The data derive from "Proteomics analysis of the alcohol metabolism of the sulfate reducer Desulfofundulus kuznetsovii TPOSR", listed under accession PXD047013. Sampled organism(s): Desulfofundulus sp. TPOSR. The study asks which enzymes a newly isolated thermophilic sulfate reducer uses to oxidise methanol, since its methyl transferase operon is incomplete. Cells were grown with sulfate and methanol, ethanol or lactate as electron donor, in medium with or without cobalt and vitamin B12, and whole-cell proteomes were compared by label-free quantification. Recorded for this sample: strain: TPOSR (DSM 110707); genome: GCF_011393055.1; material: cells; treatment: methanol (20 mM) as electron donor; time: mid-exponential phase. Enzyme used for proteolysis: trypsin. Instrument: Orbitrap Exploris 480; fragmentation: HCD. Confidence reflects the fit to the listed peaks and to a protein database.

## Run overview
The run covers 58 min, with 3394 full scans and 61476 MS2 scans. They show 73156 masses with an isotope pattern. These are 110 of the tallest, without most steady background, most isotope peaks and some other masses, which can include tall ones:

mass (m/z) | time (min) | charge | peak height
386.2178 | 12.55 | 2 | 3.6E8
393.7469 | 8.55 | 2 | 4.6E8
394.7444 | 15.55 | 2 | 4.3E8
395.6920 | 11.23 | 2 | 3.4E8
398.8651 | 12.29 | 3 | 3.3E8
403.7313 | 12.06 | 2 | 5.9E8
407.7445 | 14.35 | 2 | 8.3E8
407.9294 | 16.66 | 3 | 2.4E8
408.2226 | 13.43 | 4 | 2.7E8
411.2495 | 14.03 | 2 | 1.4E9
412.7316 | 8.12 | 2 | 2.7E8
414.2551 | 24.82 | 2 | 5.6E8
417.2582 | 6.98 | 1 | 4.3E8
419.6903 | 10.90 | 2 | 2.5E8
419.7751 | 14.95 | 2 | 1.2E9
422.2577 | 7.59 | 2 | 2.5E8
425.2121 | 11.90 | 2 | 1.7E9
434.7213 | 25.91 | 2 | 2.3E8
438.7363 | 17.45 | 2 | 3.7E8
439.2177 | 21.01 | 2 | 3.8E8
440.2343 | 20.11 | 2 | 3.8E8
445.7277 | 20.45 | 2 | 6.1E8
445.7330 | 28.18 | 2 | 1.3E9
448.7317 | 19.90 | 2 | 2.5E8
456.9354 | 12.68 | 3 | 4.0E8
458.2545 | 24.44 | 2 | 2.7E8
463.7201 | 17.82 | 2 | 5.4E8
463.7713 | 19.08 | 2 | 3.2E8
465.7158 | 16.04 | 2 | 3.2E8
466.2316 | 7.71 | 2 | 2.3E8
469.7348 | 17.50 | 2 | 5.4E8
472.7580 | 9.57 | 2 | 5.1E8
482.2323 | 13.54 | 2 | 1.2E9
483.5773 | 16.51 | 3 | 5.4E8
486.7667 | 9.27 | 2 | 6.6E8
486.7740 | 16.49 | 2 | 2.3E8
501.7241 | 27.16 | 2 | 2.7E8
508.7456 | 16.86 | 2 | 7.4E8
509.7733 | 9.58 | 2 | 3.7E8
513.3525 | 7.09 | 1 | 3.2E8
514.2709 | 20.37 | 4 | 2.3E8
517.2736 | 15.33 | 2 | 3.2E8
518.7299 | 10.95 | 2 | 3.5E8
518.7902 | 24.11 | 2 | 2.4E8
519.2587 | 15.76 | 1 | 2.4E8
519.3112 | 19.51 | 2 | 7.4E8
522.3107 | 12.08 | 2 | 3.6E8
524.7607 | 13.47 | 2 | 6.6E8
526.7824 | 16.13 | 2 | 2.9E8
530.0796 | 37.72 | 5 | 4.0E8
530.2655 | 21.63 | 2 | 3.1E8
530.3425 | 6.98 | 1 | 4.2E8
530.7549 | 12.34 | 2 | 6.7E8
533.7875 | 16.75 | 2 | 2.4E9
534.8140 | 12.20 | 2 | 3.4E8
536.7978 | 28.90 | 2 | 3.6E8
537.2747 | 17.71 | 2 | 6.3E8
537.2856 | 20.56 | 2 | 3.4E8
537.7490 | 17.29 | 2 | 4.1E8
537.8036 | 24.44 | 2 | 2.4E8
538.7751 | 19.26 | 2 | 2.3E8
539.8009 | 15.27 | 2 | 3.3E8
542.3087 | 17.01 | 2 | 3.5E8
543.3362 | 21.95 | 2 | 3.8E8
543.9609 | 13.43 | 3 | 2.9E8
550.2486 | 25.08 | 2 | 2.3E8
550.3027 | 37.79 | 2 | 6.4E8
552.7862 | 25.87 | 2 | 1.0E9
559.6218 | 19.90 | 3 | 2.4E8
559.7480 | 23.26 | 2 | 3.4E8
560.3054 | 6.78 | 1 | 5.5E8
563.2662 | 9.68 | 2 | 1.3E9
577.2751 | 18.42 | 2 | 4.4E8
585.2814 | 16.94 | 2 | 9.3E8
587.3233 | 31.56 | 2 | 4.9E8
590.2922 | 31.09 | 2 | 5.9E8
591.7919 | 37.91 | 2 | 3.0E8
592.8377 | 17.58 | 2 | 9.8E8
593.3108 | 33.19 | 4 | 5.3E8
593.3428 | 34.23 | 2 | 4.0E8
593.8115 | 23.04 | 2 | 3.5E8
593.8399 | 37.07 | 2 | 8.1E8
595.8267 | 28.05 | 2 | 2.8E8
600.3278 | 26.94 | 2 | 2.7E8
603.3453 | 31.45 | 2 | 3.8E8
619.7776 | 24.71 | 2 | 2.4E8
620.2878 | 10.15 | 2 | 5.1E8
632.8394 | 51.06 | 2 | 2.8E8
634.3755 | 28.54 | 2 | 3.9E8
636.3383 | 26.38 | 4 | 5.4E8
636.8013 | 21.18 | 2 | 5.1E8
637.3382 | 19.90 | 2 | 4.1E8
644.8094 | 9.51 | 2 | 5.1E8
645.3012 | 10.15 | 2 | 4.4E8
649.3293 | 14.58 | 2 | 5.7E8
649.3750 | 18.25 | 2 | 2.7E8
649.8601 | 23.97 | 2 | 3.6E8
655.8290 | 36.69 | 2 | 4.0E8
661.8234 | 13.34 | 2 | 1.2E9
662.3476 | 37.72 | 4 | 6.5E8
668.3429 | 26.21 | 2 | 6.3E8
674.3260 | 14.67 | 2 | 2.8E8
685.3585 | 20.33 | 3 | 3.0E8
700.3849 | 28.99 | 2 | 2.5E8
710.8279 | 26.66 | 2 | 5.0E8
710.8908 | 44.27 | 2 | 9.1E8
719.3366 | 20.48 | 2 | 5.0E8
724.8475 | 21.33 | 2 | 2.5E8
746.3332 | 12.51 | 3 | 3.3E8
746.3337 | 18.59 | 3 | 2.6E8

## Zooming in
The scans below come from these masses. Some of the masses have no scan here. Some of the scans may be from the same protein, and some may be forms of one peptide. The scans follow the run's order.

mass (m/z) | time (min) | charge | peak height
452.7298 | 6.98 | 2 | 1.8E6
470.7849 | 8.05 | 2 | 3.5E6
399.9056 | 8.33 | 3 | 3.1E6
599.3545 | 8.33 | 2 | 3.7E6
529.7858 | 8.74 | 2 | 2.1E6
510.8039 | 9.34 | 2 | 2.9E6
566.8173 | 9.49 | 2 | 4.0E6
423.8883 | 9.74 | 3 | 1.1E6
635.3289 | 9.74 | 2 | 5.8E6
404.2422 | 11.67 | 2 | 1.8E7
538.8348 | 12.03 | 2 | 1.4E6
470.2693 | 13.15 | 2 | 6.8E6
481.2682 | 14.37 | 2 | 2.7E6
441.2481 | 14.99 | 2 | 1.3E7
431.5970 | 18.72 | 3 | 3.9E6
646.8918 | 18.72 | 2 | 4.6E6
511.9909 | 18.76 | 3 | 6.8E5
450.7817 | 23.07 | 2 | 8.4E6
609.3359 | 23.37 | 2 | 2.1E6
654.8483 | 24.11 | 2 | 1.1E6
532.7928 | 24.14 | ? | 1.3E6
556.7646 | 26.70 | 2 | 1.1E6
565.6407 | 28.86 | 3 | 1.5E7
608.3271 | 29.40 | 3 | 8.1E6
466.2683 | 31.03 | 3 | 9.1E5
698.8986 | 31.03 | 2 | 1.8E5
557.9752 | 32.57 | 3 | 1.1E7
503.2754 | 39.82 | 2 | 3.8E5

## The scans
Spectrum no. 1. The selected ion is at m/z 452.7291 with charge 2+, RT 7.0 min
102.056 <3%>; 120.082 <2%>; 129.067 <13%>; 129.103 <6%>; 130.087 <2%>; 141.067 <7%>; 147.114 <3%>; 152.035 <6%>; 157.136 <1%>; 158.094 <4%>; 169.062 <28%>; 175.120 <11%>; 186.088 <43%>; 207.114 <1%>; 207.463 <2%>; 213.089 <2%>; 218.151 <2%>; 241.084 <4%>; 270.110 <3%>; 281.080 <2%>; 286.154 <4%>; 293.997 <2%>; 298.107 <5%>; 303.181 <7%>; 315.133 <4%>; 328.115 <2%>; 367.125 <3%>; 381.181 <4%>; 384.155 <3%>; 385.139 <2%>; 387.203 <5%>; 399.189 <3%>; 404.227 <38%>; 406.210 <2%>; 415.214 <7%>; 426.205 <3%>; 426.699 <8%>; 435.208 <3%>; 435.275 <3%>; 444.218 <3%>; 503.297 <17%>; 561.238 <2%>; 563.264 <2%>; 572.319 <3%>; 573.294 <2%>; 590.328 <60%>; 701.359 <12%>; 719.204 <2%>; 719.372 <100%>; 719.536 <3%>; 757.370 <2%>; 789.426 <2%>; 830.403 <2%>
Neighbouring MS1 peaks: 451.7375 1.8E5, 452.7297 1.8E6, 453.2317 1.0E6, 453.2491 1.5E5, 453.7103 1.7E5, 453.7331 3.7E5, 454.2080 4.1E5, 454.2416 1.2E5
Proposed peptides:
* GQESVTQR (confidence 99%)
Source protein: Stage 0 sporulation protein A homolog (SAMN02745219_02223, A0A1M6I6U1, Desulfofundulus thermosubterraneus)
Assignments: 102.056 = imm(E) | 158.094 = a2 | 169.062 = b2-NH3 | 175.120 = y1 | 186.088 = b2 | 286.154 = y2-NH3 | 298.107 = b3-NH3 | 303.181 = y2 | 315.133 = b3 | 384.155 = b4-H2O | 385.139 = b4-NH3 | 387.203 = y3-NH3 | 404.227 = y3 | 415.214 = y7-H2O^2 | 444.218 = precursor-NH3^2 | 503.297 = y4 | 572.319 = y5-H2O | 573.294 = y5-NH3 | 590.328 = y5 | 701.359 = y6-H2O | 719.372 = y6 | 830.403 = y7-NH3

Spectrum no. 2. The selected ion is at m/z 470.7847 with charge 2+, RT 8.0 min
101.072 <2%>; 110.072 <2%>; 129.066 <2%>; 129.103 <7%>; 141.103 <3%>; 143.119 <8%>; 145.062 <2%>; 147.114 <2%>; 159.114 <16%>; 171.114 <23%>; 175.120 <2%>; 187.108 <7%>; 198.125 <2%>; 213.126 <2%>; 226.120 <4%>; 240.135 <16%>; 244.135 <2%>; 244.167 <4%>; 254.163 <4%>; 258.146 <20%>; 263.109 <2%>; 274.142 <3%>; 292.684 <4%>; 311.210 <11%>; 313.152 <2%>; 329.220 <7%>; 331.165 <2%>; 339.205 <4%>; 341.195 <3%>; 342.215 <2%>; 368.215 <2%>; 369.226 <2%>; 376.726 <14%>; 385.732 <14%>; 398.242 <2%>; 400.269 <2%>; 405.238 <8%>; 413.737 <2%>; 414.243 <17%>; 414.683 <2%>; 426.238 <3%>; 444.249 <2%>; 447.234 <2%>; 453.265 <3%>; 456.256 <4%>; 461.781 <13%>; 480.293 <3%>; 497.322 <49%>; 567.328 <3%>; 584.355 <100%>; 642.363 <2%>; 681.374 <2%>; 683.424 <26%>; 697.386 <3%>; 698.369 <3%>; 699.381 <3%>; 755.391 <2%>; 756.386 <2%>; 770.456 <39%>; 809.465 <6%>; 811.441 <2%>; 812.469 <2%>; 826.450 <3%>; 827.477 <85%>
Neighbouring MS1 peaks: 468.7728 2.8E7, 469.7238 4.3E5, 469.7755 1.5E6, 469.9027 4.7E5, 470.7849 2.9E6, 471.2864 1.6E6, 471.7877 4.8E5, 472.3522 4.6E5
Proposed peptides:
* LGSVSPRPK (confidence 99%)
Source protein: Stage 0 sporulation protein A homolog (SAMN02745219_02223, A0A1M6I6U1, Desulfofundulus thermosubterraneus)
Assignments: 129.103 = y1-H2O | 143.119 = a2 | 145.062 = int. GS | 147.114 = y1 | 159.114 = int. SV-CO | 171.114 = b2 | 187.108 = int. SV | 240.135 = b3-H2O | 244.167 = y2 | 254.163 = int. PR | 258.146 = b3 | 274.142 = int. SVS | 292.684 = y5^2 | 331.165 = int. GSVS | 339.205 = b4-H2O | 341.195 = int. SPR | 342.215 = y6^2 | 376.726 = y7-H2O^2 | 385.732 = y7^2 | 400.269 = y3 | 405.238 = y8-H2O^2 | 414.243 = y8^2 | 426.238 = b5-H2O | 444.249 = b5 | 461.781 = precursor-H2O^2 | 480.293 = y4-NH3 | 497.322 = y4 | 567.328 = y5-NH3 | 584.355 = y5 | 683.424 = y6 | 770.456 = y7 | 809.465 = y8-H2O | 827.477 = y8

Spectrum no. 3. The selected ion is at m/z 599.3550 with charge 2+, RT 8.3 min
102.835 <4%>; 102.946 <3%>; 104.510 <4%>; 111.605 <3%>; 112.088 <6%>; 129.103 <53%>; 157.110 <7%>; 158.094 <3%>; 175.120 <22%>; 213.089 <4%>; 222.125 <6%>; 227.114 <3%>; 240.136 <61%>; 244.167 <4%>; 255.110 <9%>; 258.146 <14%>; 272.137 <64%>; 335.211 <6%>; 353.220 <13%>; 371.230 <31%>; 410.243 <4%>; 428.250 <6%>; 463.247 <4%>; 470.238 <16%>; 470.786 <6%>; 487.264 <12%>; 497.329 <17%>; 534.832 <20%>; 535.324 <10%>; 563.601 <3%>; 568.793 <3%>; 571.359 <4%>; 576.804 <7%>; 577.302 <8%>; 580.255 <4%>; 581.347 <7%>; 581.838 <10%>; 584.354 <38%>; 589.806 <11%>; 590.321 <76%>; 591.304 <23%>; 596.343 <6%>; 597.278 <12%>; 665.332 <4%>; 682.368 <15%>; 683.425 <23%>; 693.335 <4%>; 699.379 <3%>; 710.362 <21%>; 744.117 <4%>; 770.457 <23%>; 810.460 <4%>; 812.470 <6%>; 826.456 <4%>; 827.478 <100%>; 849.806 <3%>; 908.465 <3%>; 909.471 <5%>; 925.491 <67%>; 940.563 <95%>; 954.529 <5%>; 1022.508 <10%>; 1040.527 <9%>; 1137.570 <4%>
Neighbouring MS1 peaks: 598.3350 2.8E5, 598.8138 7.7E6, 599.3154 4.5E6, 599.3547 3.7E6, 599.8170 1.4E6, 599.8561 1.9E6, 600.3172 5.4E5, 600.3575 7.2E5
Compared with scan 2, the neutral mass is about 257.14 Da heavier. Shared peaks include scan 2's y2, y4, y5, y6, y7 and y8. Moved by the same mass, divided by the ion's charge: scan 2's b2 to 428.250 (b4 here), y6^2 to 470.786 (y9^2 here).
Proposed peptides:
* EKLGSVSPRPK (confidence 99%)
Source protein: Stage 0 sporulation protein A homolog (SAMN02745219_02223, A0A1M6I6U1, Desulfofundulus thermosubterraneus)
Assignments: 112.088 = imm(R-NH3) | 129.103 = y1-H2O | 240.136 = b2-H2O | 244.167 = y2 | 258.146 = b2 | 353.220 = b3-H2O | 371.230 = b3 | 410.243 = b4-H2O | 428.250 = b4 | 470.786 = y9^2 | 497.329 = y4 | 534.832 = y10^2 | 584.354 = y5 | 596.343 = b6-H2O | 683.425 = y6 | 770.457 = y7 | 810.460 = y8-NH3 | 827.478 = y8 | 940.563 = y9

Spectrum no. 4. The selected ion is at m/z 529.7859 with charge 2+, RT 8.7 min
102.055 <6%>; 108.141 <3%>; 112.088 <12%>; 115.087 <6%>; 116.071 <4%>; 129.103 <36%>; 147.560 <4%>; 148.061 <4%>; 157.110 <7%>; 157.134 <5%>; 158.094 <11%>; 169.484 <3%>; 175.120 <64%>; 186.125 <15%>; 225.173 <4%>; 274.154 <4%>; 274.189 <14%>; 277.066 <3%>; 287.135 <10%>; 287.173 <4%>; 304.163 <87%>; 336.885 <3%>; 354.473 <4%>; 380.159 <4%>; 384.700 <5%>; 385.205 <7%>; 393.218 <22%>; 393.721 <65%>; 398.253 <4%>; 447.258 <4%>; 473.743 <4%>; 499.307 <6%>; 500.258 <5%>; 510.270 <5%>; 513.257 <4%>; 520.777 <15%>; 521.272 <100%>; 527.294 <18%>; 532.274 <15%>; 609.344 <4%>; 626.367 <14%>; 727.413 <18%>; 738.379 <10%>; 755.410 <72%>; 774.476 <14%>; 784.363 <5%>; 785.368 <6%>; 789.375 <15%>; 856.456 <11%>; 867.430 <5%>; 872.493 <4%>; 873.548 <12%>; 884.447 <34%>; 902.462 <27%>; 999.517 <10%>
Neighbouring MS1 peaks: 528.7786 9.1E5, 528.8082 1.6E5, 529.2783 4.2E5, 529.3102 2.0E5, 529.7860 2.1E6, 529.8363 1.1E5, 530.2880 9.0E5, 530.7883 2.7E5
Proposed peptides:
* RLQEVEER (confidence 99%)
Source protein: DNA repair protein RecN (SAMN02745219_02221, A0A1M6I6M8, Desulfofundulus thermosubterraneus)
Assignments: 102.055 = imm(E) | 112.088 = imm(R-NH3) | 157.110 = y1-H2O | 158.094 = y1-NH3 | 175.120 = y1 | 287.135 = y2-NH3 | 304.163 = y2 | 398.253 = b3 | 510.270 = b4-NH3 | 520.777 = precursor-H2O^2 | 521.272 = precursor-NH3^2 | 527.294 = b4 | 532.274 = y4 | 609.344 = b5-NH3 | 626.367 = b5 | 727.413 = a6 | 738.379 = b6-NH3 | 755.410 = b6 | 789.375 = y6 | 856.456 = a7 | 867.430 = b7-NH3 | 884.447 = b7 | 902.462 = y7

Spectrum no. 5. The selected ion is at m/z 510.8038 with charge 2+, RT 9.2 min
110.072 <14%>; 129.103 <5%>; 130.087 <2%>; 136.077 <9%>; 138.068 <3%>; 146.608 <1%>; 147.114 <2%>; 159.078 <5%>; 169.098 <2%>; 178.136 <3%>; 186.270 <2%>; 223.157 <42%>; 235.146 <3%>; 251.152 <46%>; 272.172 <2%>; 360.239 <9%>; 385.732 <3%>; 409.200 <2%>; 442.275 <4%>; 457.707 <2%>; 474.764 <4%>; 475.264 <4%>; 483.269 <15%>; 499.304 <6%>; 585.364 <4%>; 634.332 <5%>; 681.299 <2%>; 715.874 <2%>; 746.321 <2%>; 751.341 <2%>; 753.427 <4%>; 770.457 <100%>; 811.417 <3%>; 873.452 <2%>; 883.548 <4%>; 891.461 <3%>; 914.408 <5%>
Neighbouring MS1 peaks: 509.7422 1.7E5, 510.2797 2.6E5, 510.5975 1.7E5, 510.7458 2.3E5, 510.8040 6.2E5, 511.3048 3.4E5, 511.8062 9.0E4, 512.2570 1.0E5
Proposed peptides:
* HLPVVDKGR (confidence 95%)
Source protein: Acetoin utilization protein AcuB (SAMN02745219_02864, A0A1M6KF41, Desulfofundulus thermosubterraneus)
Assignments: 110.072 = imm(H) | 223.157 = a2 | 251.152 = b2 | 360.239 = y3 | 385.732 = y7^2 | 442.275 = y8^2 | 475.264 = y4 | 753.427 = y7-NH3 | 770.457 = y7 | 883.548 = y8

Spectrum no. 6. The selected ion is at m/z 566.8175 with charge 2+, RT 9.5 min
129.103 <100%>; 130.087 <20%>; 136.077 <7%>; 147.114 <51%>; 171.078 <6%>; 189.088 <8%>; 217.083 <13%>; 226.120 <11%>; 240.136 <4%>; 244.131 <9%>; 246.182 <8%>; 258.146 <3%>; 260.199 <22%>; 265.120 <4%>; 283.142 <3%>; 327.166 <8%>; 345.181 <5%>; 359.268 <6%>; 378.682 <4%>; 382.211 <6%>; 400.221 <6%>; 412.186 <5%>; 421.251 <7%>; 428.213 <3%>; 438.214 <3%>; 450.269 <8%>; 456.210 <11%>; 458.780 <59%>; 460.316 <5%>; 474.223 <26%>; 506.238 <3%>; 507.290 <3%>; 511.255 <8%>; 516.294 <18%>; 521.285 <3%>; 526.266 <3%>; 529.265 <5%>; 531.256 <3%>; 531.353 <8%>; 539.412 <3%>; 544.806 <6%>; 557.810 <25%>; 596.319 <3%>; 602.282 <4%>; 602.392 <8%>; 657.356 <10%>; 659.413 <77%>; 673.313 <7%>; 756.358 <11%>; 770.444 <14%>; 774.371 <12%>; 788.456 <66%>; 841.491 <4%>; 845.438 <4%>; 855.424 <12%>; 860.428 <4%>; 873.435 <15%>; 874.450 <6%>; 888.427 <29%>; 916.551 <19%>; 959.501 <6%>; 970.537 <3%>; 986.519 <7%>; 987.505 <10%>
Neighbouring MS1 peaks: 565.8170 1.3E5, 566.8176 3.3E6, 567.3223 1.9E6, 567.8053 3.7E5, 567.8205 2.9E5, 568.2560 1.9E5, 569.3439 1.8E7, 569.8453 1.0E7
Proposed peptides:
* TDKEGAATVIK (confidence 99%)
Source protein: Stage 0 sporulation protein A homolog (SAMN02745219_01426, A0A1M6FB06, Desulfofundulus thermosubterraneus)
Assignments: 129.103 = y1-H2O | 130.087 = y1-NH3 | 147.114 = y1 | 189.088 = a2 | 217.083 = b2 | 240.136 = int. KE-H2O | 244.131 = int. DK | 258.146 = int. KE | 260.199 = y2 | 327.166 = b3-H2O | 345.181 = b3 | 359.268 = y3 | 378.682 = b8-H2O^2 | 428.213 = b9-H2O^2 | 450.269 = y9-NH3^2 | 456.210 = b4-H2O | 458.780 = y9^2 | 460.316 = y4 | 474.223 = b4 | 507.290 = y10-H2O^2 | 516.294 = y10^2 | 531.353 = y5 | 557.810 = precursor-H2O^2 | 602.282 = b6 | 602.392 = y6 | 659.413 = y7 | 673.313 = b7 | 756.358 = b8-H2O | 770.444 = y8-H2O | 774.371 = b8 | 788.456 = y8 | 845.438 = a9 | 855.424 = b9-H2O | 873.435 = b9 | 916.551 = y9 | 986.519 = b10

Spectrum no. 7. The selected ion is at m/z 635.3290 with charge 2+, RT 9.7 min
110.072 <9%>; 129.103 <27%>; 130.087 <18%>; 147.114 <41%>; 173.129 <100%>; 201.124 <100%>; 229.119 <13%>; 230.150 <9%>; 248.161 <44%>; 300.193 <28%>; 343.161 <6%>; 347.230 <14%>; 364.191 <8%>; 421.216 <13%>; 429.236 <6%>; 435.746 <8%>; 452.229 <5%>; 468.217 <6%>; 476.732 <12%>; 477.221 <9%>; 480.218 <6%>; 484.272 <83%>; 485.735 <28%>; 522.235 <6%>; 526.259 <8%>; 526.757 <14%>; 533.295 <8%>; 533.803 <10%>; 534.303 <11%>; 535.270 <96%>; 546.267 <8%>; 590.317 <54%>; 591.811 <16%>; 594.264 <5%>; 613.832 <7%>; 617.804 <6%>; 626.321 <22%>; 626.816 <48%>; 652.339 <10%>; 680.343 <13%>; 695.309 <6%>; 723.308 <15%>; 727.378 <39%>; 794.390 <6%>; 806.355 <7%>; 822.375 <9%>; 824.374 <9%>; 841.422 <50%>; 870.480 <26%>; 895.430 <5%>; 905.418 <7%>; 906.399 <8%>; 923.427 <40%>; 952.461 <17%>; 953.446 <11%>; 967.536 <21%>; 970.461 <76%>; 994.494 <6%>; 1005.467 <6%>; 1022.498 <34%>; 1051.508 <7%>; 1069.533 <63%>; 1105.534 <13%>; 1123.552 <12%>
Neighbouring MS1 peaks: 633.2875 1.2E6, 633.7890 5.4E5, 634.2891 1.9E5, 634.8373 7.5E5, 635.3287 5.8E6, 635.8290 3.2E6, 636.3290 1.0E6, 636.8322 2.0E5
Proposed peptides:
* SLVENHGGEVTK (confidence 99%)
Source protein: Small ribosomal subunit protein bS6 (rpsF, A0A1M6D3X8, Desulfofundulus thermosubterraneus)
Assignments: 110.072 = imm(H) | 129.103 = y1-H2O | 130.087 = y1-NH3 | 147.114 = y1 | 173.129 = a2 | 201.124 = b2 | 229.119 = int. VE | 230.150 = y2-H2O | 248.161 = y2 | 300.193 = b3 | 343.161 = int. VEN | 347.230 = y3 | 364.191 = y7^2 | 421.216 = y8^2 | 429.236 = b4 | 476.732 = y9-H2O^2 | 477.221 = y9-NH3^2 | 485.735 = y9^2 | 526.757 = y10-NH3^2 | 533.295 = y5 | 535.270 = y10^2 | 590.317 = y6 | 591.811 = y11^2 | 626.321 = precursor-H2O^2 | 626.816 = precursor-NH3^2 | 680.343 = b6 | 727.378 = y7 | 794.390 = b8 | 841.422 = y8 | 895.430 = a9 | 905.418 = b9-H2O | 906.399 = b9-NH3 | 923.427 = b9 | 952.461 = y9-H2O | 953.446 = y9-NH3 | 970.461 = y9 | 994.494 = a10 | 1005.467 = b10-NH3 | 1022.498 = b10 | 1069.533 = y10 | 1105.534 = b11-H2O | 1123.552 = b11

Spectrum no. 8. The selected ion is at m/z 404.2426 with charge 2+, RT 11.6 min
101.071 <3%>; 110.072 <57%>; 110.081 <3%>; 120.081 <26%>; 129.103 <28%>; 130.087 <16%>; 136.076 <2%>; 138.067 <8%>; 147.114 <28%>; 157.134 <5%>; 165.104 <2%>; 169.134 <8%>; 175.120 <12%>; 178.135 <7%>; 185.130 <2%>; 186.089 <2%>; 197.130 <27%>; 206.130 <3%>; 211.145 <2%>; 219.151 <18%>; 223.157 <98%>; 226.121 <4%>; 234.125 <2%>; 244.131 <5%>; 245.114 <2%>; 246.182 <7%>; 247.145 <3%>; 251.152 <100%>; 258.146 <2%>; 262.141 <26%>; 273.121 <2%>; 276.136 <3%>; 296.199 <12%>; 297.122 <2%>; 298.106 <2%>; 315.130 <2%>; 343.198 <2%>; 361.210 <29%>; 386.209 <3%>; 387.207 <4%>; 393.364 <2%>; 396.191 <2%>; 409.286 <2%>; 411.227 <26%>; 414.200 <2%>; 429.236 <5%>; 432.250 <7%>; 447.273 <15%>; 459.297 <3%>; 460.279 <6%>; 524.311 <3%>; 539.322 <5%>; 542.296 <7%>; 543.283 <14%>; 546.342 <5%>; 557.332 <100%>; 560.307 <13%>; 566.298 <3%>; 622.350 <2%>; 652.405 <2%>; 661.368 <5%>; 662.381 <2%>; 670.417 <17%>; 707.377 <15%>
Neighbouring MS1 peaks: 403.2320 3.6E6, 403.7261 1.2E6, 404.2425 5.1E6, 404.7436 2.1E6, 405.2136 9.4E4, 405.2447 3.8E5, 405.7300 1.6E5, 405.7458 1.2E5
Compared with scan 5, the neutral mass is about 213.12 Da lighter. Recurring here: scan 5's b2. Moved by the same mass: scan 5's y3 to 147.114 (y1 here), y4 to 262.141 (y2 here), y7 to 557.332 (y5 here), y8 to 670.417 (y6 here).
Proposed peptides:
* HLPVVDK (confidence 99%)
Source protein: Acetoin utilization protein AcuB (SAMN02745219_02864, A0A1M6KF41, Desulfofundulus thermosubterraneus)
Assignments: 110.072 = imm(H) | 129.103 = y1-H2O | 130.087 = y1-NH3 | 147.114 = y1 | 169.134 = int. PV-CO | 197.130 = int. PV | 211.145 = int. LP | 223.157 = a2 | 244.131 = y2-H2O | 245.114 = y2-NH3 | 251.152 = b2 | 262.141 = y2 | 296.199 = int. PVV | 343.198 = y3-H2O | 361.210 = y3 | 409.286 = int. LPVV | 411.227 = int. PVVD | 447.273 = b4 | 460.279 = y4 | 539.322 = y5-H2O | 546.342 = b5 | 557.332 = y5 | 652.405 = y6-H2O | 661.368 = b6 | 670.417 = y6

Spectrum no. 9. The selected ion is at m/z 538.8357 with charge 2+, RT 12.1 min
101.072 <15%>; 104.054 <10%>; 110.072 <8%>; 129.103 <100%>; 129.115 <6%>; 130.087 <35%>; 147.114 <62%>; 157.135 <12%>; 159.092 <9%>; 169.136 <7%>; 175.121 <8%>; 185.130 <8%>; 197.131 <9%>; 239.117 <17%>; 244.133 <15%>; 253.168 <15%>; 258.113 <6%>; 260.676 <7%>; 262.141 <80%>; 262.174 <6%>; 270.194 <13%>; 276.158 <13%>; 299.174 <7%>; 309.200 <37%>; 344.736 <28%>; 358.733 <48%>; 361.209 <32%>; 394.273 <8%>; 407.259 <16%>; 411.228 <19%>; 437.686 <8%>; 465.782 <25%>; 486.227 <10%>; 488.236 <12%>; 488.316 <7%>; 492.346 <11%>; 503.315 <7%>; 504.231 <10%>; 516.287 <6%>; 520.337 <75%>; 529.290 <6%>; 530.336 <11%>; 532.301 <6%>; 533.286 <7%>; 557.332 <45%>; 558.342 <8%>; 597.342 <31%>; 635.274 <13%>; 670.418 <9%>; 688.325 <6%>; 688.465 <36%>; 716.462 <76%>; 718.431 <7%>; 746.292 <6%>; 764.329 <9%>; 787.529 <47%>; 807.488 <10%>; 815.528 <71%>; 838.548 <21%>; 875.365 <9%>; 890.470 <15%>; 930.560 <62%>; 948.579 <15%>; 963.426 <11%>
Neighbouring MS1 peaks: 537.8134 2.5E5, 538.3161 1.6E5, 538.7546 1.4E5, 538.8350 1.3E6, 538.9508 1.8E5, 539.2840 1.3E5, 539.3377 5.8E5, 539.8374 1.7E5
Relative to scan 8, this peptide measures about 269.19 Da heavier. The peaks in common include that scan's y1, y2, y3, y5 and y6. Shifted by that mass: scan 8's b2 to 520.337 (b4 here), b4 to 716.462 (b6 here), b5 to 815.528 (b7 here), b6 to 930.560 (b8 here).
Proposed peptides:
* IRHLPVVDK (confidence 99%)
Source protein: Acetoin utilization protein AcuB (SAMN02745219_02864, A0A1M6KF41, Desulfofundulus thermosubterraneus)
Assignments: 110.072 = imm(H) | 129.103 = y1-H2O | 129.115 = imm(R) | 130.087 = y1-NH3 | 147.114 = y1 | 169.136 = int. PV-CO | 197.131 = int. PV | 244.133 = y2-H2O | 253.168 = b2-NH3 | 260.676 = b4^2 | 262.141 = y2 | 270.194 = b2 | 309.200 = b5^2 | 358.733 = b6^2 | 361.209 = y3 | 407.259 = b3 | 411.228 = int. PVVD | 465.782 = b8^2 | 492.346 = a4 | 503.315 = b4-NH3 | 520.337 = b4 | 557.332 = y5 | 670.418 = y6 | 688.465 = a6 | 716.462 = b6 | 815.528 = b7 | 930.560 = b8

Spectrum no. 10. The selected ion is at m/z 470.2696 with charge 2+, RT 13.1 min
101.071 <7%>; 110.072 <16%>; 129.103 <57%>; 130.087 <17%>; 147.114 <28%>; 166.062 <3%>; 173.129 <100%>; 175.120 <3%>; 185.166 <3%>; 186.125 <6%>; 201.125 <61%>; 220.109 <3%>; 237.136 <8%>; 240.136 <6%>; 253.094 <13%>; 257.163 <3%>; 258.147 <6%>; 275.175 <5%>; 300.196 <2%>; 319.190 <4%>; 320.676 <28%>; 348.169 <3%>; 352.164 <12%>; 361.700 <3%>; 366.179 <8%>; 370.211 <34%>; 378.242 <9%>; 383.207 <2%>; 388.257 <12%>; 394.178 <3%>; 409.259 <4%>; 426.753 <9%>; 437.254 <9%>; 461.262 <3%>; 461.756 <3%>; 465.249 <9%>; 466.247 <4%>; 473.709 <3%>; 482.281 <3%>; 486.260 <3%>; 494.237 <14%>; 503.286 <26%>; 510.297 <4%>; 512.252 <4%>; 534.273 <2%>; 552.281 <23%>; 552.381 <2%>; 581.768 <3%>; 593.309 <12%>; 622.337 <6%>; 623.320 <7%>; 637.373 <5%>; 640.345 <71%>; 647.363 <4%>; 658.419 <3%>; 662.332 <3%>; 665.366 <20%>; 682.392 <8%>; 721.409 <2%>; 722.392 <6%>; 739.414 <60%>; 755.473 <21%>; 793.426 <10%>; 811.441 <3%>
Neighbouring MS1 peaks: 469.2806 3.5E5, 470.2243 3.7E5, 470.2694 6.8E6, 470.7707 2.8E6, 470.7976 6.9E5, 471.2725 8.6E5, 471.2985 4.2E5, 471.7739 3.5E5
Proposed peptides:
* SLVHDLQK (confidence 99%)
Source protein: Acetoin utilization protein AcuB (SAMN02745219_02864, A0A1M6KF41, Desulfofundulus thermosubterraneus)
Assignments: 101.071 = imm(Q) | 110.072 = imm(H) | 129.103 = y1-H2O | 130.087 = y1-NH3 | 147.114 = y1 | 173.129 = a2 | 201.125 = b2 | 237.136 = int. VH | 253.094 = int. HD | 257.163 = y2-H2O | 258.147 = y2-NH3 | 275.175 = y2 | 300.196 = b3 | 320.676 = y5^2 | 352.164 = int. VHD | 361.700 = y6-NH3^2 | 366.179 = int. HDL | 370.211 = y6^2 | 388.257 = y3 | 409.259 = a4 | 426.753 = y7^2 | 437.254 = b4 | 461.262 = precursor-H2O^2 | 461.756 = precursor-NH3^2 | 465.249 = int. LVHD | 486.260 = y4-NH3 | 494.237 = int. HDLQ | 503.286 = y4 | 534.273 = b5-H2O | 552.281 = b5 | 622.337 = y5-H2O | 623.320 = y5-NH3 | 637.373 = a6 | 640.345 = y5 | 665.366 = b6 | 721.409 = y6-H2O | 722.392 = y6-NH3 | 739.414 = y6 | 793.426 = b7

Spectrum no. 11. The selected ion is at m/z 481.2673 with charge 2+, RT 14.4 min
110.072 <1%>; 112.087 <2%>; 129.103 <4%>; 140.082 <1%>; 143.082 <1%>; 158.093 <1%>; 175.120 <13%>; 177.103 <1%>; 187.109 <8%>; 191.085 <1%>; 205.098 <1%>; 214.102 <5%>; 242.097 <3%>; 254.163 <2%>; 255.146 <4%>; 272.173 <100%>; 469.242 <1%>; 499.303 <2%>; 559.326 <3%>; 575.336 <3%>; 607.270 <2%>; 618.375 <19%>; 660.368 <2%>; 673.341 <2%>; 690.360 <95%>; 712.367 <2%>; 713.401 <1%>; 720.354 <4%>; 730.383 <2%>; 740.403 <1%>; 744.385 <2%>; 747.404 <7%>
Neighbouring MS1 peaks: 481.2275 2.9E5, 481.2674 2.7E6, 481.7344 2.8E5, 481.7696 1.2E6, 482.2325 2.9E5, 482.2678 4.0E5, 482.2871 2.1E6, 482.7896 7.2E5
Proposed peptides:
* GFLTRDPR (confidence 95%)
Source protein: Small ribosomal subunit protein uS9 (rpsI, A0A1M6GB14, Desulfofundulus thermosubterraneus)
Assignments: 112.087 = imm(R-NH3) | 158.093 = y1-NH3 | 175.120 = y1 | 177.103 = a2 | 205.098 = b2 | 254.163 = y2-H2O | 255.146 = y2-NH3 | 272.173 = y2 | 575.336 = b5 | 690.360 = b6 | 740.403 = y6-NH3

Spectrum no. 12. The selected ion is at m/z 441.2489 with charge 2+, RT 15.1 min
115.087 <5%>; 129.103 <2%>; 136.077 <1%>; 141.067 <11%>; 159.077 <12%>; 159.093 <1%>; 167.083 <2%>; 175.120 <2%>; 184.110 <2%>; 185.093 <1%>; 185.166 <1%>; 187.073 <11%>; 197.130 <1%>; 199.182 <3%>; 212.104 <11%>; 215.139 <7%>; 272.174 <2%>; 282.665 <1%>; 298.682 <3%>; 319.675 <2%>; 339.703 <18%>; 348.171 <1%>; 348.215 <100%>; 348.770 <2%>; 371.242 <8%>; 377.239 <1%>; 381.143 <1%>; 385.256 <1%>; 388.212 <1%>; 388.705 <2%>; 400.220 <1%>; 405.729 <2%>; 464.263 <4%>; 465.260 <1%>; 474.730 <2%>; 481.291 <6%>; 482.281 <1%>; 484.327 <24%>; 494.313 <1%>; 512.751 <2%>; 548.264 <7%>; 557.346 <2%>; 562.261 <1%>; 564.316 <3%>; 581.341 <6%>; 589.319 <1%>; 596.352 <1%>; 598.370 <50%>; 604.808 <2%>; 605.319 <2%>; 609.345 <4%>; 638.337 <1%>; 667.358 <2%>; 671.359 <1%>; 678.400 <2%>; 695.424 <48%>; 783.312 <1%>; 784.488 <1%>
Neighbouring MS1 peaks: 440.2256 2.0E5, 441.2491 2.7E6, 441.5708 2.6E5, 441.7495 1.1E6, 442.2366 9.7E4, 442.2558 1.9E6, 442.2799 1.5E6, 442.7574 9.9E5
Proposed peptides:
* ADPNLRPV (confidence 99%)
Source protein: Small ribosomal subunit protein uS9 (rpsI, A0A1M6GB14, Desulfofundulus thermosubterraneus)
Assignments: 159.077 = a2 | 184.110 = int. PN-CO | 187.073 = b2 | 197.130 = y2-H2O | 212.104 = int. PN | 215.139 = y2 | 339.703 = y6-NH3^2 | 348.215 = y6^2 | 371.242 = y3 | 381.143 = b4-NH3 | 405.729 = y7^2 | 481.291 = int. PNLR | 484.327 = y4 | 581.341 = y5-NH3 | 598.370 = y5 | 667.358 = b6 | 678.400 = y6-NH3 | 695.424 = y6

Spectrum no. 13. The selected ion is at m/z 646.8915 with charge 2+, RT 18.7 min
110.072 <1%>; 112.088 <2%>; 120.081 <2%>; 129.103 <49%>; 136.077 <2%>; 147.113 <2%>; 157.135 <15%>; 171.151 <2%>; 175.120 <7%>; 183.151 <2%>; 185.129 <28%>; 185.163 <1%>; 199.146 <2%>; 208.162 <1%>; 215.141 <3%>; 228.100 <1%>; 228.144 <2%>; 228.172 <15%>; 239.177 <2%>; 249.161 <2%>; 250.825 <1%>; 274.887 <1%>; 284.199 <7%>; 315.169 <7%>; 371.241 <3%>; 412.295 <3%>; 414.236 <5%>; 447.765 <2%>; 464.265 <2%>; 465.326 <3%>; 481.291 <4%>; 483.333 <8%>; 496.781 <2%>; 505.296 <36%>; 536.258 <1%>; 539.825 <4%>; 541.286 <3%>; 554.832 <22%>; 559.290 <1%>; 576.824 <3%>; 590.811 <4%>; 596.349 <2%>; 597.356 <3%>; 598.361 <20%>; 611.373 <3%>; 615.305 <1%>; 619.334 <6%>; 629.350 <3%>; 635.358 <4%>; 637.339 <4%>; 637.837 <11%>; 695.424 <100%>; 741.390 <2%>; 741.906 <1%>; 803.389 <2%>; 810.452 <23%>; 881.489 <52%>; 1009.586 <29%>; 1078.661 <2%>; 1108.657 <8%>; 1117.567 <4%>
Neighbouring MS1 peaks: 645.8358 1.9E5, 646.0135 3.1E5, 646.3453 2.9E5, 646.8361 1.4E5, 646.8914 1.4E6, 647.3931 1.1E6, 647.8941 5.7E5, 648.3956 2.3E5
Relative to scan 12, this peptide measures about 411.29 Da heavier. The peaks in common include scan 12's y2, y3 and y6. Moved by the same mass, divided by the ion's charge: scan 12's b2 to 598.361 (b6 here), y7^2 to 611.373 (y11^2 here).
Proposed peptides:
* ALVKADPNLRPV (confidence 99%)
Source protein: Small ribosomal subunit protein uS9 (rpsI, A0A1M6GB14, Desulfofundulus thermosubterraneus)
Assignments: 112.088 = imm(R-NH3) | 157.135 = a2 | 185.129 = b2 | 215.141 = y2 | 228.172 = int. VK | 284.199 = b3 | 315.169 = int. KAD | 371.241 = y3 | 412.295 = b4 | 414.236 = int. VKAD | 465.326 = b5-H2O | 481.291 = int. PNLR | 483.333 = b5 | 496.781 = y9-NH3^2 | 505.296 = y9^2 | 539.825 = b10^2 | 554.832 = y10^2 | 598.361 = b6 | 611.373 = y11^2 | 695.424 = y6 | 810.452 = y7 | 881.489 = y8 | 1009.586 = y9 | 1108.657 = y10

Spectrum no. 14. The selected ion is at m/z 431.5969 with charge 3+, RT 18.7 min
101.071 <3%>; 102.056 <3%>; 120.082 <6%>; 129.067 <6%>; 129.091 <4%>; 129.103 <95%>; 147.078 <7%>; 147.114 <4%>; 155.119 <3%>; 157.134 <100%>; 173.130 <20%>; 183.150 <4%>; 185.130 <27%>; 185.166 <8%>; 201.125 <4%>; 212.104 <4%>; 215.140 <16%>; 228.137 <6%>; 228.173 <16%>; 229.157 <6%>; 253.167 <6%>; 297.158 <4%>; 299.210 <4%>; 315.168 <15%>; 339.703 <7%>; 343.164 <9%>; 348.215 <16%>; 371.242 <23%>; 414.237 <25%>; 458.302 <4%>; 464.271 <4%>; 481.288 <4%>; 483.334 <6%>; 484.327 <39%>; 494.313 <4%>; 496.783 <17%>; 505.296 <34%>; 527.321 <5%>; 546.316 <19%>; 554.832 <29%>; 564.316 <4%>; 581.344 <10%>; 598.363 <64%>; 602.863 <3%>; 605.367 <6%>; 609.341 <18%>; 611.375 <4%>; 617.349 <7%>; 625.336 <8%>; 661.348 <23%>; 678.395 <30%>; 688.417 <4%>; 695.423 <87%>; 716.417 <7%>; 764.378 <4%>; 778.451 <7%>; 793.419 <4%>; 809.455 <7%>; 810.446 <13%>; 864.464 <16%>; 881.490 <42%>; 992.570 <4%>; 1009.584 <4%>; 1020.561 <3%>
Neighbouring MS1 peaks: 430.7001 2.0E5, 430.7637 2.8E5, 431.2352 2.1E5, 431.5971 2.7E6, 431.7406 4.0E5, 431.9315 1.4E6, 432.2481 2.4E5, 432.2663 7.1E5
The same neutral mass as scan 13, at another charge and at about the same time. The peaks in common include scan 13's y3, y6, y7, y8, y9, y9^2, y10^2 and y11^2.
Proposed peptides:
* ALVKADPNLRPV (confidence 99%)
Source protein: Small ribosomal subunit protein uS9 (rpsI, A0A1M6GB14, Desulfofundulus thermosubterraneus)
Assignments: 157.134 = a2 | 185.130 = b2 | 212.104 = int. PN | 215.140 = y2 | 228.137 = int. NL | 228.173 = int. VK | 299.210 = int. VKA | 315.168 = int. KAD | 339.703 = y6-NH3^2 | 348.215 = y6^2 | 371.242 = y3 | 414.237 = int. VKAD | 481.288 = int. PNLR | 483.334 = b5 | 484.327 = y4 | 496.783 = y9-NH3^2 | 505.296 = y9^2 | 546.316 = y10-NH3^2 | 554.832 = y10^2 | 581.344 = y5-NH3 | 598.363 = b6 | 602.863 = y11-NH3^2 | 611.375 = y11^2 | 695.423 = y6 | 793.419 = y7-NH3 | 809.455 = b8 | 810.446 = y7 | 864.464 = y8-NH3 | 881.490 = y8 | 1009.584 = y9

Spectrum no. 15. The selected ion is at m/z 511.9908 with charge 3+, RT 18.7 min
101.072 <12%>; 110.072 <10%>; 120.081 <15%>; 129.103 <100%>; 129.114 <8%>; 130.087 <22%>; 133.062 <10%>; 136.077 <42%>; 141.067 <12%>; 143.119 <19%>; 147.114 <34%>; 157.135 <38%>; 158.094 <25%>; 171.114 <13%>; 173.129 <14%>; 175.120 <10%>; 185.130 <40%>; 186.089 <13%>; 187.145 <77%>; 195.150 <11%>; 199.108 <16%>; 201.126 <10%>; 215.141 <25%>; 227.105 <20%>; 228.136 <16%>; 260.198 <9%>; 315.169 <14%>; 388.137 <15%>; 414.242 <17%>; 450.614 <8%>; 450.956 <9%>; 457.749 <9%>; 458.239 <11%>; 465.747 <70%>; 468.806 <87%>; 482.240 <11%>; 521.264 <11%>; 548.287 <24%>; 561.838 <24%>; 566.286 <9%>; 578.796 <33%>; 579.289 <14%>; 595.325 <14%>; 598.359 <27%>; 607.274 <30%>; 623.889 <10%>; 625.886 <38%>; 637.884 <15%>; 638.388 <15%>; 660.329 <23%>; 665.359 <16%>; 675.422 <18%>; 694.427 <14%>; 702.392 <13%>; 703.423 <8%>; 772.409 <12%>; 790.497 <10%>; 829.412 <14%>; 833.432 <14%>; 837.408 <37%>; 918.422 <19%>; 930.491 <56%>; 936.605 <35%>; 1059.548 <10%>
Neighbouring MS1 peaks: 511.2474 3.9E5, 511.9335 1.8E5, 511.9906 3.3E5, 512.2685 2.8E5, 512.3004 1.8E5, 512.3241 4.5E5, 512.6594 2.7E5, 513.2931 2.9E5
Compared with scan 14, the neutral mass is about 241.18 Da heavier. Shared peaks include scan 14's b2 and b6. Shifted by that mass, divided by the ion's charge: scan 14's y6 to 936.605 (y8 here), y6^2 to 468.806 (y8^2 here), y9^2 to 625.886 (y11^2 here), y10^2 to 675.422 (y12^2 here).
Proposed peptides:
* ALVKADPNLRPVLK (confidence 90%)
Source protein: Small ribosomal subunit protein uS9 (rpsI, A0A1M6GB14, Desulfofundulus thermosubterraneus)
Assignments: 129.103 = y1-H2O | 129.114 = imm(R) | 130.087 = y1-NH3 | 147.114 = y1 | 157.135 = a2 | 185.130 = b2 | 260.198 = y2 | 315.169 = int. KAD | 450.614 = y12^3 | 468.806 = y8^2 | 561.838 = y10^2 | 598.359 = b6 | 625.886 = y11^2 | 637.884 = b12^2 | 638.388 = b12^2+i | 675.422 = y12^2 | 694.427 = b13^2 | 936.605 = y8

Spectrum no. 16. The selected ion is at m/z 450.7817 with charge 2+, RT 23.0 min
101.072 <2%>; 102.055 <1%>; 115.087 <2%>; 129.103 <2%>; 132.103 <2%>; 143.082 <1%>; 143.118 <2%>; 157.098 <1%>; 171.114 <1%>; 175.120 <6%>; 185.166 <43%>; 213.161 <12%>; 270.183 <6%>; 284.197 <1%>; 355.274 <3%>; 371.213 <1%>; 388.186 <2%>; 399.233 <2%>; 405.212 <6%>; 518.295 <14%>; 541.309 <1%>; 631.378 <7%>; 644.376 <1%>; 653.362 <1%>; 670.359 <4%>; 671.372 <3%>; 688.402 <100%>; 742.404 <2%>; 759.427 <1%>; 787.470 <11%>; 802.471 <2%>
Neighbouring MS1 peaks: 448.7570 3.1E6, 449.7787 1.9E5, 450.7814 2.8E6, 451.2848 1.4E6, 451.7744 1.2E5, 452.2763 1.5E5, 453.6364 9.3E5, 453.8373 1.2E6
Proposed peptides:
* LVGLITER (confidence 99%)
Source protein: Acetoin utilization protein AcuB (SAMN02745219_02864, A0A1M6KF41, Desulfofundulus thermosubterraneus)
Assignments: 102.055 = imm(E) | 129.103 = int. VG-CO | 143.118 = int. GL-CO | 157.098 = int. VG | 171.114 = int. GL | 175.120 = y1 | 185.166 = a2 | 213.161 = b2 | 270.183 = b3 | 284.197 = int. GLI | 388.186 = y3-NH3 | 405.212 = y3 | 518.295 = y4 | 631.378 = y5 | 671.372 = y6-NH3 | 688.402 = y6 | 787.470 = y7

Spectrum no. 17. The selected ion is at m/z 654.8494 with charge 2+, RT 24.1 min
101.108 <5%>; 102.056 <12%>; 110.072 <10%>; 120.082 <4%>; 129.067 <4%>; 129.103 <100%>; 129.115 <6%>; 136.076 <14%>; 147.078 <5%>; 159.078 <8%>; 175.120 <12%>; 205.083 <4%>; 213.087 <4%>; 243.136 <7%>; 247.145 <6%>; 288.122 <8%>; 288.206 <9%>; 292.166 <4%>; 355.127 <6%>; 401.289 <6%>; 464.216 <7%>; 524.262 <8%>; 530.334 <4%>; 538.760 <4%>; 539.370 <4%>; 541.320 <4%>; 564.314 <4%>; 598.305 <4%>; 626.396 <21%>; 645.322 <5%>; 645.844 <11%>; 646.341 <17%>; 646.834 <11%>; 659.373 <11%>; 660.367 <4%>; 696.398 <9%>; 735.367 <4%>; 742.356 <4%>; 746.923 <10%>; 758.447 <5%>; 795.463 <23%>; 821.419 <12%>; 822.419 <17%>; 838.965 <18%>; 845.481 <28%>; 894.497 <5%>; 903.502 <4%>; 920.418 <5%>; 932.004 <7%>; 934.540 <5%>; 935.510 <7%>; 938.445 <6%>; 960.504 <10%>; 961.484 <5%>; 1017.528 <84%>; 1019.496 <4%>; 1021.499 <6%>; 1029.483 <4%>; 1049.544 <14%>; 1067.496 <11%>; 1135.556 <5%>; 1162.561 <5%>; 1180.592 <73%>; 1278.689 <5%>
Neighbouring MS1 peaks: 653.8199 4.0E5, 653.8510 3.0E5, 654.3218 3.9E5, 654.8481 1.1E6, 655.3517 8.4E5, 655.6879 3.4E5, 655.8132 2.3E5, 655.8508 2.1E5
Proposed peptides:
* KYGDSVEEILR (confidence 99%)
Source protein: DNA repair protein RecN (SAMN02745219_02221, A0A1M6I6M8, Desulfofundulus thermosubterraneus)
Assignments: 101.108 = a1 | 102.056 = imm(E) | 129.115 = imm(R) | 136.076 = imm(Y) | 175.120 = y1 | 243.136 = int. EI | 288.206 = y2 | 292.166 = b2 | 401.289 = y3 | 464.216 = b4 | 530.334 = y4 | 645.844 = precursor-H2O^2 | 646.341 = precursor-NH3^2 | 659.373 = y5 | 758.447 = y6 | 845.481 = y7 | 960.504 = y8 | 1017.528 = y9 | 1021.499 = b9 | 1180.592 = y10

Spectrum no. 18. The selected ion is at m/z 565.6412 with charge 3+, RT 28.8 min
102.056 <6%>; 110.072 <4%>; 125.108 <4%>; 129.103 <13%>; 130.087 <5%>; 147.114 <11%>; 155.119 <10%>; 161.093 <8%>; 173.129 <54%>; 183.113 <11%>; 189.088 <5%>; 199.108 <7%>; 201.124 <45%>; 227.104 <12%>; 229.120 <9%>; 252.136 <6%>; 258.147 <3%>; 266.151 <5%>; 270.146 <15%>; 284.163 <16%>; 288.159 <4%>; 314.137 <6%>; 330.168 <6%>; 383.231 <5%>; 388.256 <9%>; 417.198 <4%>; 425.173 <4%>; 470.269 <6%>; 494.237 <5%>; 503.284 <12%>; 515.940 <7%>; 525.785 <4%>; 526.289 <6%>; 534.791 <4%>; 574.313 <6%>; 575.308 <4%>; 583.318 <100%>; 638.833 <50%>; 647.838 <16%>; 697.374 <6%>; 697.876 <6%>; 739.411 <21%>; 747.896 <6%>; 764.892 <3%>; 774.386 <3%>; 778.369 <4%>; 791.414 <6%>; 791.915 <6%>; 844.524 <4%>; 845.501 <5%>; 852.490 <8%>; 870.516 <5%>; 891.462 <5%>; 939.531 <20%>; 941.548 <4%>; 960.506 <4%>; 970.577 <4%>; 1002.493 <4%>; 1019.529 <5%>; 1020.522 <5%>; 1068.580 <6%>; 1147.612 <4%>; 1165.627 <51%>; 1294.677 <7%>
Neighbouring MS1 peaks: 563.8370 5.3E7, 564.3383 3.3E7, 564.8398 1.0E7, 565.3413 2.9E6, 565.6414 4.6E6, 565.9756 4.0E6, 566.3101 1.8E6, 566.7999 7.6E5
Compared with scan 10, this peptide measures about 755.38 Da heavier. The peaks in common include that scan's y1, y3, y4 and y6. Moved by the same mass, divided by the ion's charge: that scan's y6^2 to 747.896 (y13^2 here).
Proposed peptides:
* LSTVEPESLVHDLQK (confidence 99%)
Source protein: Acetoin utilization protein AcuB (SAMN02745219_02864, A0A1M6KF41, Desulfofundulus thermosubterraneus)
Assignments: 102.056 = imm(E) | 110.072 = imm(H) | 129.103 = y1-H2O | 130.087 = y1-NH3 | 147.114 = y1 | 161.093 = int. ST-CO | 173.129 = a2 | 183.113 = b2-H2O | 189.088 = int. ST | 199.108 = int. EP-CO | 201.124 = b2 | 227.104 = int. EP | 229.120 = int. VE | 258.147 = y2-NH3 | 270.146 = int. STV-H2O | 284.163 = b3-H2O | 288.159 = int. STV | 314.137 = int. PES | 330.168 = int. TVE | 383.231 = b4-H2O | 388.256 = y3 | 417.198 = int. STVE | 470.269 = y8^2 | 494.237 = int. HDLQ | 503.284 = y4 | 525.785 = y9-H2O^2 | 526.289 = int. PESLV | 534.791 = y9^2 | 574.313 = y10-H2O^2 | 583.318 = y10^2 | 638.833 = y11-H2O^2 | 647.838 = y11^2 | 697.374 = y12^2 | 697.876 = y12^2+i | 739.411 = y6 | 747.896 = y13^2 | 791.414 = y14^2 | 791.915 = y14^2+i | 939.531 = y8 | 1068.580 = y9 | 1147.612 = y10-H2O | 1165.627 = y10 | 1294.677 = y11

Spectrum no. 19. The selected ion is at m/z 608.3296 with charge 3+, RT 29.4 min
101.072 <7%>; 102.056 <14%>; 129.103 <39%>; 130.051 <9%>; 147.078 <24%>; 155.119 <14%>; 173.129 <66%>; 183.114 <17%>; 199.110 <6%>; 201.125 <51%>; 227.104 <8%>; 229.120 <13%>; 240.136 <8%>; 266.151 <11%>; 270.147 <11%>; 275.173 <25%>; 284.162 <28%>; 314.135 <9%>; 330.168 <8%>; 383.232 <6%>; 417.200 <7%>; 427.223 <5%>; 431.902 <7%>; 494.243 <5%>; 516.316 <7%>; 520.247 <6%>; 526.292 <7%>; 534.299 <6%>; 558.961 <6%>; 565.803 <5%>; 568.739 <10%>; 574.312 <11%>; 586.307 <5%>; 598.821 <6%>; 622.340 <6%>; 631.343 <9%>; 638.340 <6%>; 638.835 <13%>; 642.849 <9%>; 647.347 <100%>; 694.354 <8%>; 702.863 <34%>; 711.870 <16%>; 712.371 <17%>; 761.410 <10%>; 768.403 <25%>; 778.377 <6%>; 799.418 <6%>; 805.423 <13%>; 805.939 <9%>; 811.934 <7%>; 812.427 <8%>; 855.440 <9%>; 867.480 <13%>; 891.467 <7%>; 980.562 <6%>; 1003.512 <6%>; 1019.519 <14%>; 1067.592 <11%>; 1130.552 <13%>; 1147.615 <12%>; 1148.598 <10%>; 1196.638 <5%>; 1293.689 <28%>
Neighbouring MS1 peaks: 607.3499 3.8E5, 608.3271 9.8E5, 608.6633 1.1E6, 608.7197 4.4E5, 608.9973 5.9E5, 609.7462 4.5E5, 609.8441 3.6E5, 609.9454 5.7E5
Relative to scan 18, this peptide measures about 128.07 Da heavier. The peaks in common include that scan's b2. Moved by the same mass: scan 18's y1 to 275.173 (y2 here), y3 to 516.316 (y4 here), y4 to 631.343 (y5 here), y6 to 867.480 (y7 here), y8 to 1067.592 (y9 here).
Proposed peptides:
* LSTVEPESLVHDLQKQ (confidence 99%)
Source protein: Acetoin utilization protein AcuB (SAMN02745219_02864, A0A1M6KF41, Desulfofundulus thermosubterraneus)
Assignments: 101.072 = imm(Q) | 102.056 = imm(E) | 130.051 = y1-NH3 | 147.078 = y1 | 173.129 = a2 | 183.114 = b2-H2O | 199.110 = int. EP-CO | 201.125 = b2 | 227.104 = int. EP | 229.120 = int. VE | 275.173 = y2 | 284.162 = b3-H2O | 314.135 = int. PES | 330.168 = int. TVE | 383.232 = b4-H2O | 417.200 = int. STVE | 427.223 = int. TVEP | 494.243 = int. HDLQ | 516.316 = y4 | 526.292 = int. PESLV | 534.299 = y9^2 | 598.821 = y10^2 | 631.343 = y5 | 638.340 = y11-H2O^2 | 638.835 = y11-NH3^2 | 647.347 = y11^2 | 702.863 = y12-H2O^2 | 711.870 = y12^2 | 712.371 = y12^2+i | 761.410 = y13^2 | 768.403 = y6 | 811.934 = y14^2 | 855.440 = y15^2 | 867.480 = y7 | 980.562 = y8 | 1067.592 = y9 | 1196.638 = y10 | 1293.689 = y11

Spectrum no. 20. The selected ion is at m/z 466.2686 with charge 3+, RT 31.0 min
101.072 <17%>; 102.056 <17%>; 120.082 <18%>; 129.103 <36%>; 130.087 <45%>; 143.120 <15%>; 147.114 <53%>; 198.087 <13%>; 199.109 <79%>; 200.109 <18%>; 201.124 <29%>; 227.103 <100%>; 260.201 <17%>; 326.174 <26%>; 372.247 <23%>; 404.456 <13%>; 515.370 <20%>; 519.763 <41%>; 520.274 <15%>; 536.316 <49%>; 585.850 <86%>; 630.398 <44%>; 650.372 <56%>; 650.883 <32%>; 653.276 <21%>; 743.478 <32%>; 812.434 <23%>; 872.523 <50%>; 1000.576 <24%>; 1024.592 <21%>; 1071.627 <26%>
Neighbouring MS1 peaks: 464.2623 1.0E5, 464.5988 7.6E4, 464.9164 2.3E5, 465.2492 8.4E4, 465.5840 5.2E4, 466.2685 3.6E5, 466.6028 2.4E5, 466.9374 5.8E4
Proposed peptides:
* PEVAQELDRVLK (confidence 99%)
Source protein: Small ribosomal subunit protein bS6 (rpsF, A0A1M6D3X8, Desulfofundulus thermosubterraneus)
Assignments: 101.072 = imm(Q) | 102.056 = imm(E) | 129.103 = y1-H2O | 130.087 = y1-NH3 | 147.114 = y1 | 199.109 = a2 | 227.103 = b2 | 260.201 = y2 | 326.174 = b3 | 372.247 = y6^2 | 515.370 = y4 | 519.763 = b9^2 | 536.316 = y9^2 | 585.850 = y10^2 | 630.398 = y5 | 650.372 = y11^2 | 743.478 = y6 | 872.523 = y7 | 1000.576 = y8 | 1071.627 = y9

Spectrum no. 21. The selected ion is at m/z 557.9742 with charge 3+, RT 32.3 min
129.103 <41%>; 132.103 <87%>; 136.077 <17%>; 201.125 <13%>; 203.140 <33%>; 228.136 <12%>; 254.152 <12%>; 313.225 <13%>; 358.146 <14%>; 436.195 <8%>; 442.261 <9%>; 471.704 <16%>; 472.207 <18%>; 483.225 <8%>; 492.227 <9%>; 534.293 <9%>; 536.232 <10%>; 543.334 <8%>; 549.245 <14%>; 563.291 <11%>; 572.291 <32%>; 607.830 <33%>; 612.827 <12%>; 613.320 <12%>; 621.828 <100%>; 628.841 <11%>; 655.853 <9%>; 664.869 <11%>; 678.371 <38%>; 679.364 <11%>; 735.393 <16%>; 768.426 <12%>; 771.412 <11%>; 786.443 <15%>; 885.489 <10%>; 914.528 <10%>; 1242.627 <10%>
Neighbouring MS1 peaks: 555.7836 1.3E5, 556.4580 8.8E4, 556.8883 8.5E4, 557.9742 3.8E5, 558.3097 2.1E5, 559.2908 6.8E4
Proposed peptides: unknown

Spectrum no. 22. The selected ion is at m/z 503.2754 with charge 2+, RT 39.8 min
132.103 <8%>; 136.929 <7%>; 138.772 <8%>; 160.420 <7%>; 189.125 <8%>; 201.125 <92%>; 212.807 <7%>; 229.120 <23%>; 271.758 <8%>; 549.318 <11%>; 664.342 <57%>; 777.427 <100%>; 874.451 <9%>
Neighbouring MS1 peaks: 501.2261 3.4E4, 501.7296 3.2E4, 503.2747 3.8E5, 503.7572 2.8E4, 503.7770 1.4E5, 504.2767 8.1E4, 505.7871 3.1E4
Proposed peptides:
* DLLDRFGGL (confidence 99%)
Source protein: DNA repair protein RecN (SAMN02745219_02221, A0A1M6I6M8, Desulfofundulus thermosubterraneus)
Assignments: 132.103 = y1 | 189.125 = y2 | 201.125 = a2 | 229.120 = b2 | 549.318 = y5 | 664.342 = y6 | 777.427 = y7 | 874.451 = b8

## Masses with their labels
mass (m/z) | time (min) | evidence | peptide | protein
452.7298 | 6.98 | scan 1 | GQESVTQR | Stage 0 sporulation protein A homolog (A0A1M6I6U1)
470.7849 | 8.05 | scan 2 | LGSVSPRPK | Stage 0 sporulation protein A homolog (A0A1M6I6U1)
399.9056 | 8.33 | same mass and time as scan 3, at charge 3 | EKLGSVSPRPK | Stage 0 sporulation protein A homolog (A0A1M6I6U1)
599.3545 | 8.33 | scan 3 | EKLGSVSPRPK | Stage 0 sporulation protein A homolog (A0A1M6I6U1)
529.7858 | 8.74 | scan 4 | RLQEVEER | DNA repair protein RecN (A0A1M6I6M8)
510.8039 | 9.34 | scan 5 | HLPVVDKGR | Acetoin utilization protein AcuB (A0A1M6KF41)
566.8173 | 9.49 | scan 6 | TDKEGAATVIK | Stage 0 sporulation protein A homolog (A0A1M6FB06)
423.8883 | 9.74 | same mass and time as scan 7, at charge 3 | SLVENHGGEVTK | rpsF
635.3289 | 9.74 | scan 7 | SLVENHGGEVTK | rpsF
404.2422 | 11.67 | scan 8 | HLPVVDK | Acetoin utilization protein AcuB (A0A1M6KF41)
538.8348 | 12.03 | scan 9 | IRHLPVVDK | Acetoin utilization protein AcuB (A0A1M6KF41)
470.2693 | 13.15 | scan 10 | SLVHDLQK | Acetoin utilization protein AcuB (A0A1M6KF41)
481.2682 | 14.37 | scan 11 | GFLTRDPR | rpsI
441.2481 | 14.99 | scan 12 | ADPNLRPV | rpsI
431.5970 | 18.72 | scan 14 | ALVKADPNLRPV | rpsI
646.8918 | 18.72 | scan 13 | ALVKADPNLRPV | rpsI
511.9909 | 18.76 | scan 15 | ALVKADPNLRPVLK | rpsI
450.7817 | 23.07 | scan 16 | LVGLITER | Acetoin utilization protein AcuB (A0A1M6KF41)
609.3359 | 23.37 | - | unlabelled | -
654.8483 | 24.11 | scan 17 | KYGDSVEEILR | DNA repair protein RecN (A0A1M6I6M8)
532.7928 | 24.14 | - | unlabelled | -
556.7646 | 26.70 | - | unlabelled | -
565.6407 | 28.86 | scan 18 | LSTVEPESLVHDLQK | Acetoin utilization protein AcuB (A0A1M6KF41)
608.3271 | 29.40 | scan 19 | LSTVEPESLVHDLQKQ | Acetoin utilization protein AcuB (A0A1M6KF41)
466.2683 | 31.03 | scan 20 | PEVAQELDRVLK | rpsF
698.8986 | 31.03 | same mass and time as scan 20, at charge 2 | PEVAQELDRVLK | rpsF
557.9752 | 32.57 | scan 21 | unlabelled | -
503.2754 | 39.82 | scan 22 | DLLDRFGGL | DNA repair protein RecN (A0A1M6I6M8)

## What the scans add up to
- Scans 1, 2 and 3: 3 peptides of Stage 0 sporulation protein A homolog (SAMN02745219_02223, A0A1M6I6U1, Desulfofundulus thermosubterraneus). These scans cover residues 71-81 and 89-96 of its 254 residues.
- Scans 4, 17 and 22: 3 peptides of DNA repair protein RecN (SAMN02745219_02221, A0A1M6I6M8, Desulfofundulus thermosubterraneus). These scans cover residues 146-154, 301-308 and 318-328 of its 563 residues.
- Scans 5, 8, 9, 10, 16, 18 and 19: 7 peptides of Acetoin utilization protein AcuB (SAMN02745219_02864, A0A1M6KF41, Desulfofundulus thermosubterraneus). These scans cover residues 32-50 and 187-202 of its 210 residues.
- Scans 7 and 20: 2 peptides of Small ribosomal subunit protein bS6 (rpsF, A0A1M6D3X8, Desulfofundulus thermosubterraneus). These scans cover residues 28-39 and 69-80 of its 95 residues.
- Scans 11, 12, 13, 14 and 15: 4 peptides of Small ribosomal subunit protein uS9 (rpsI, A0A1M6GB14, Desulfofundulus thermosubterraneus). These scans cover residues 86-99 and 102-109 of its 130 residues.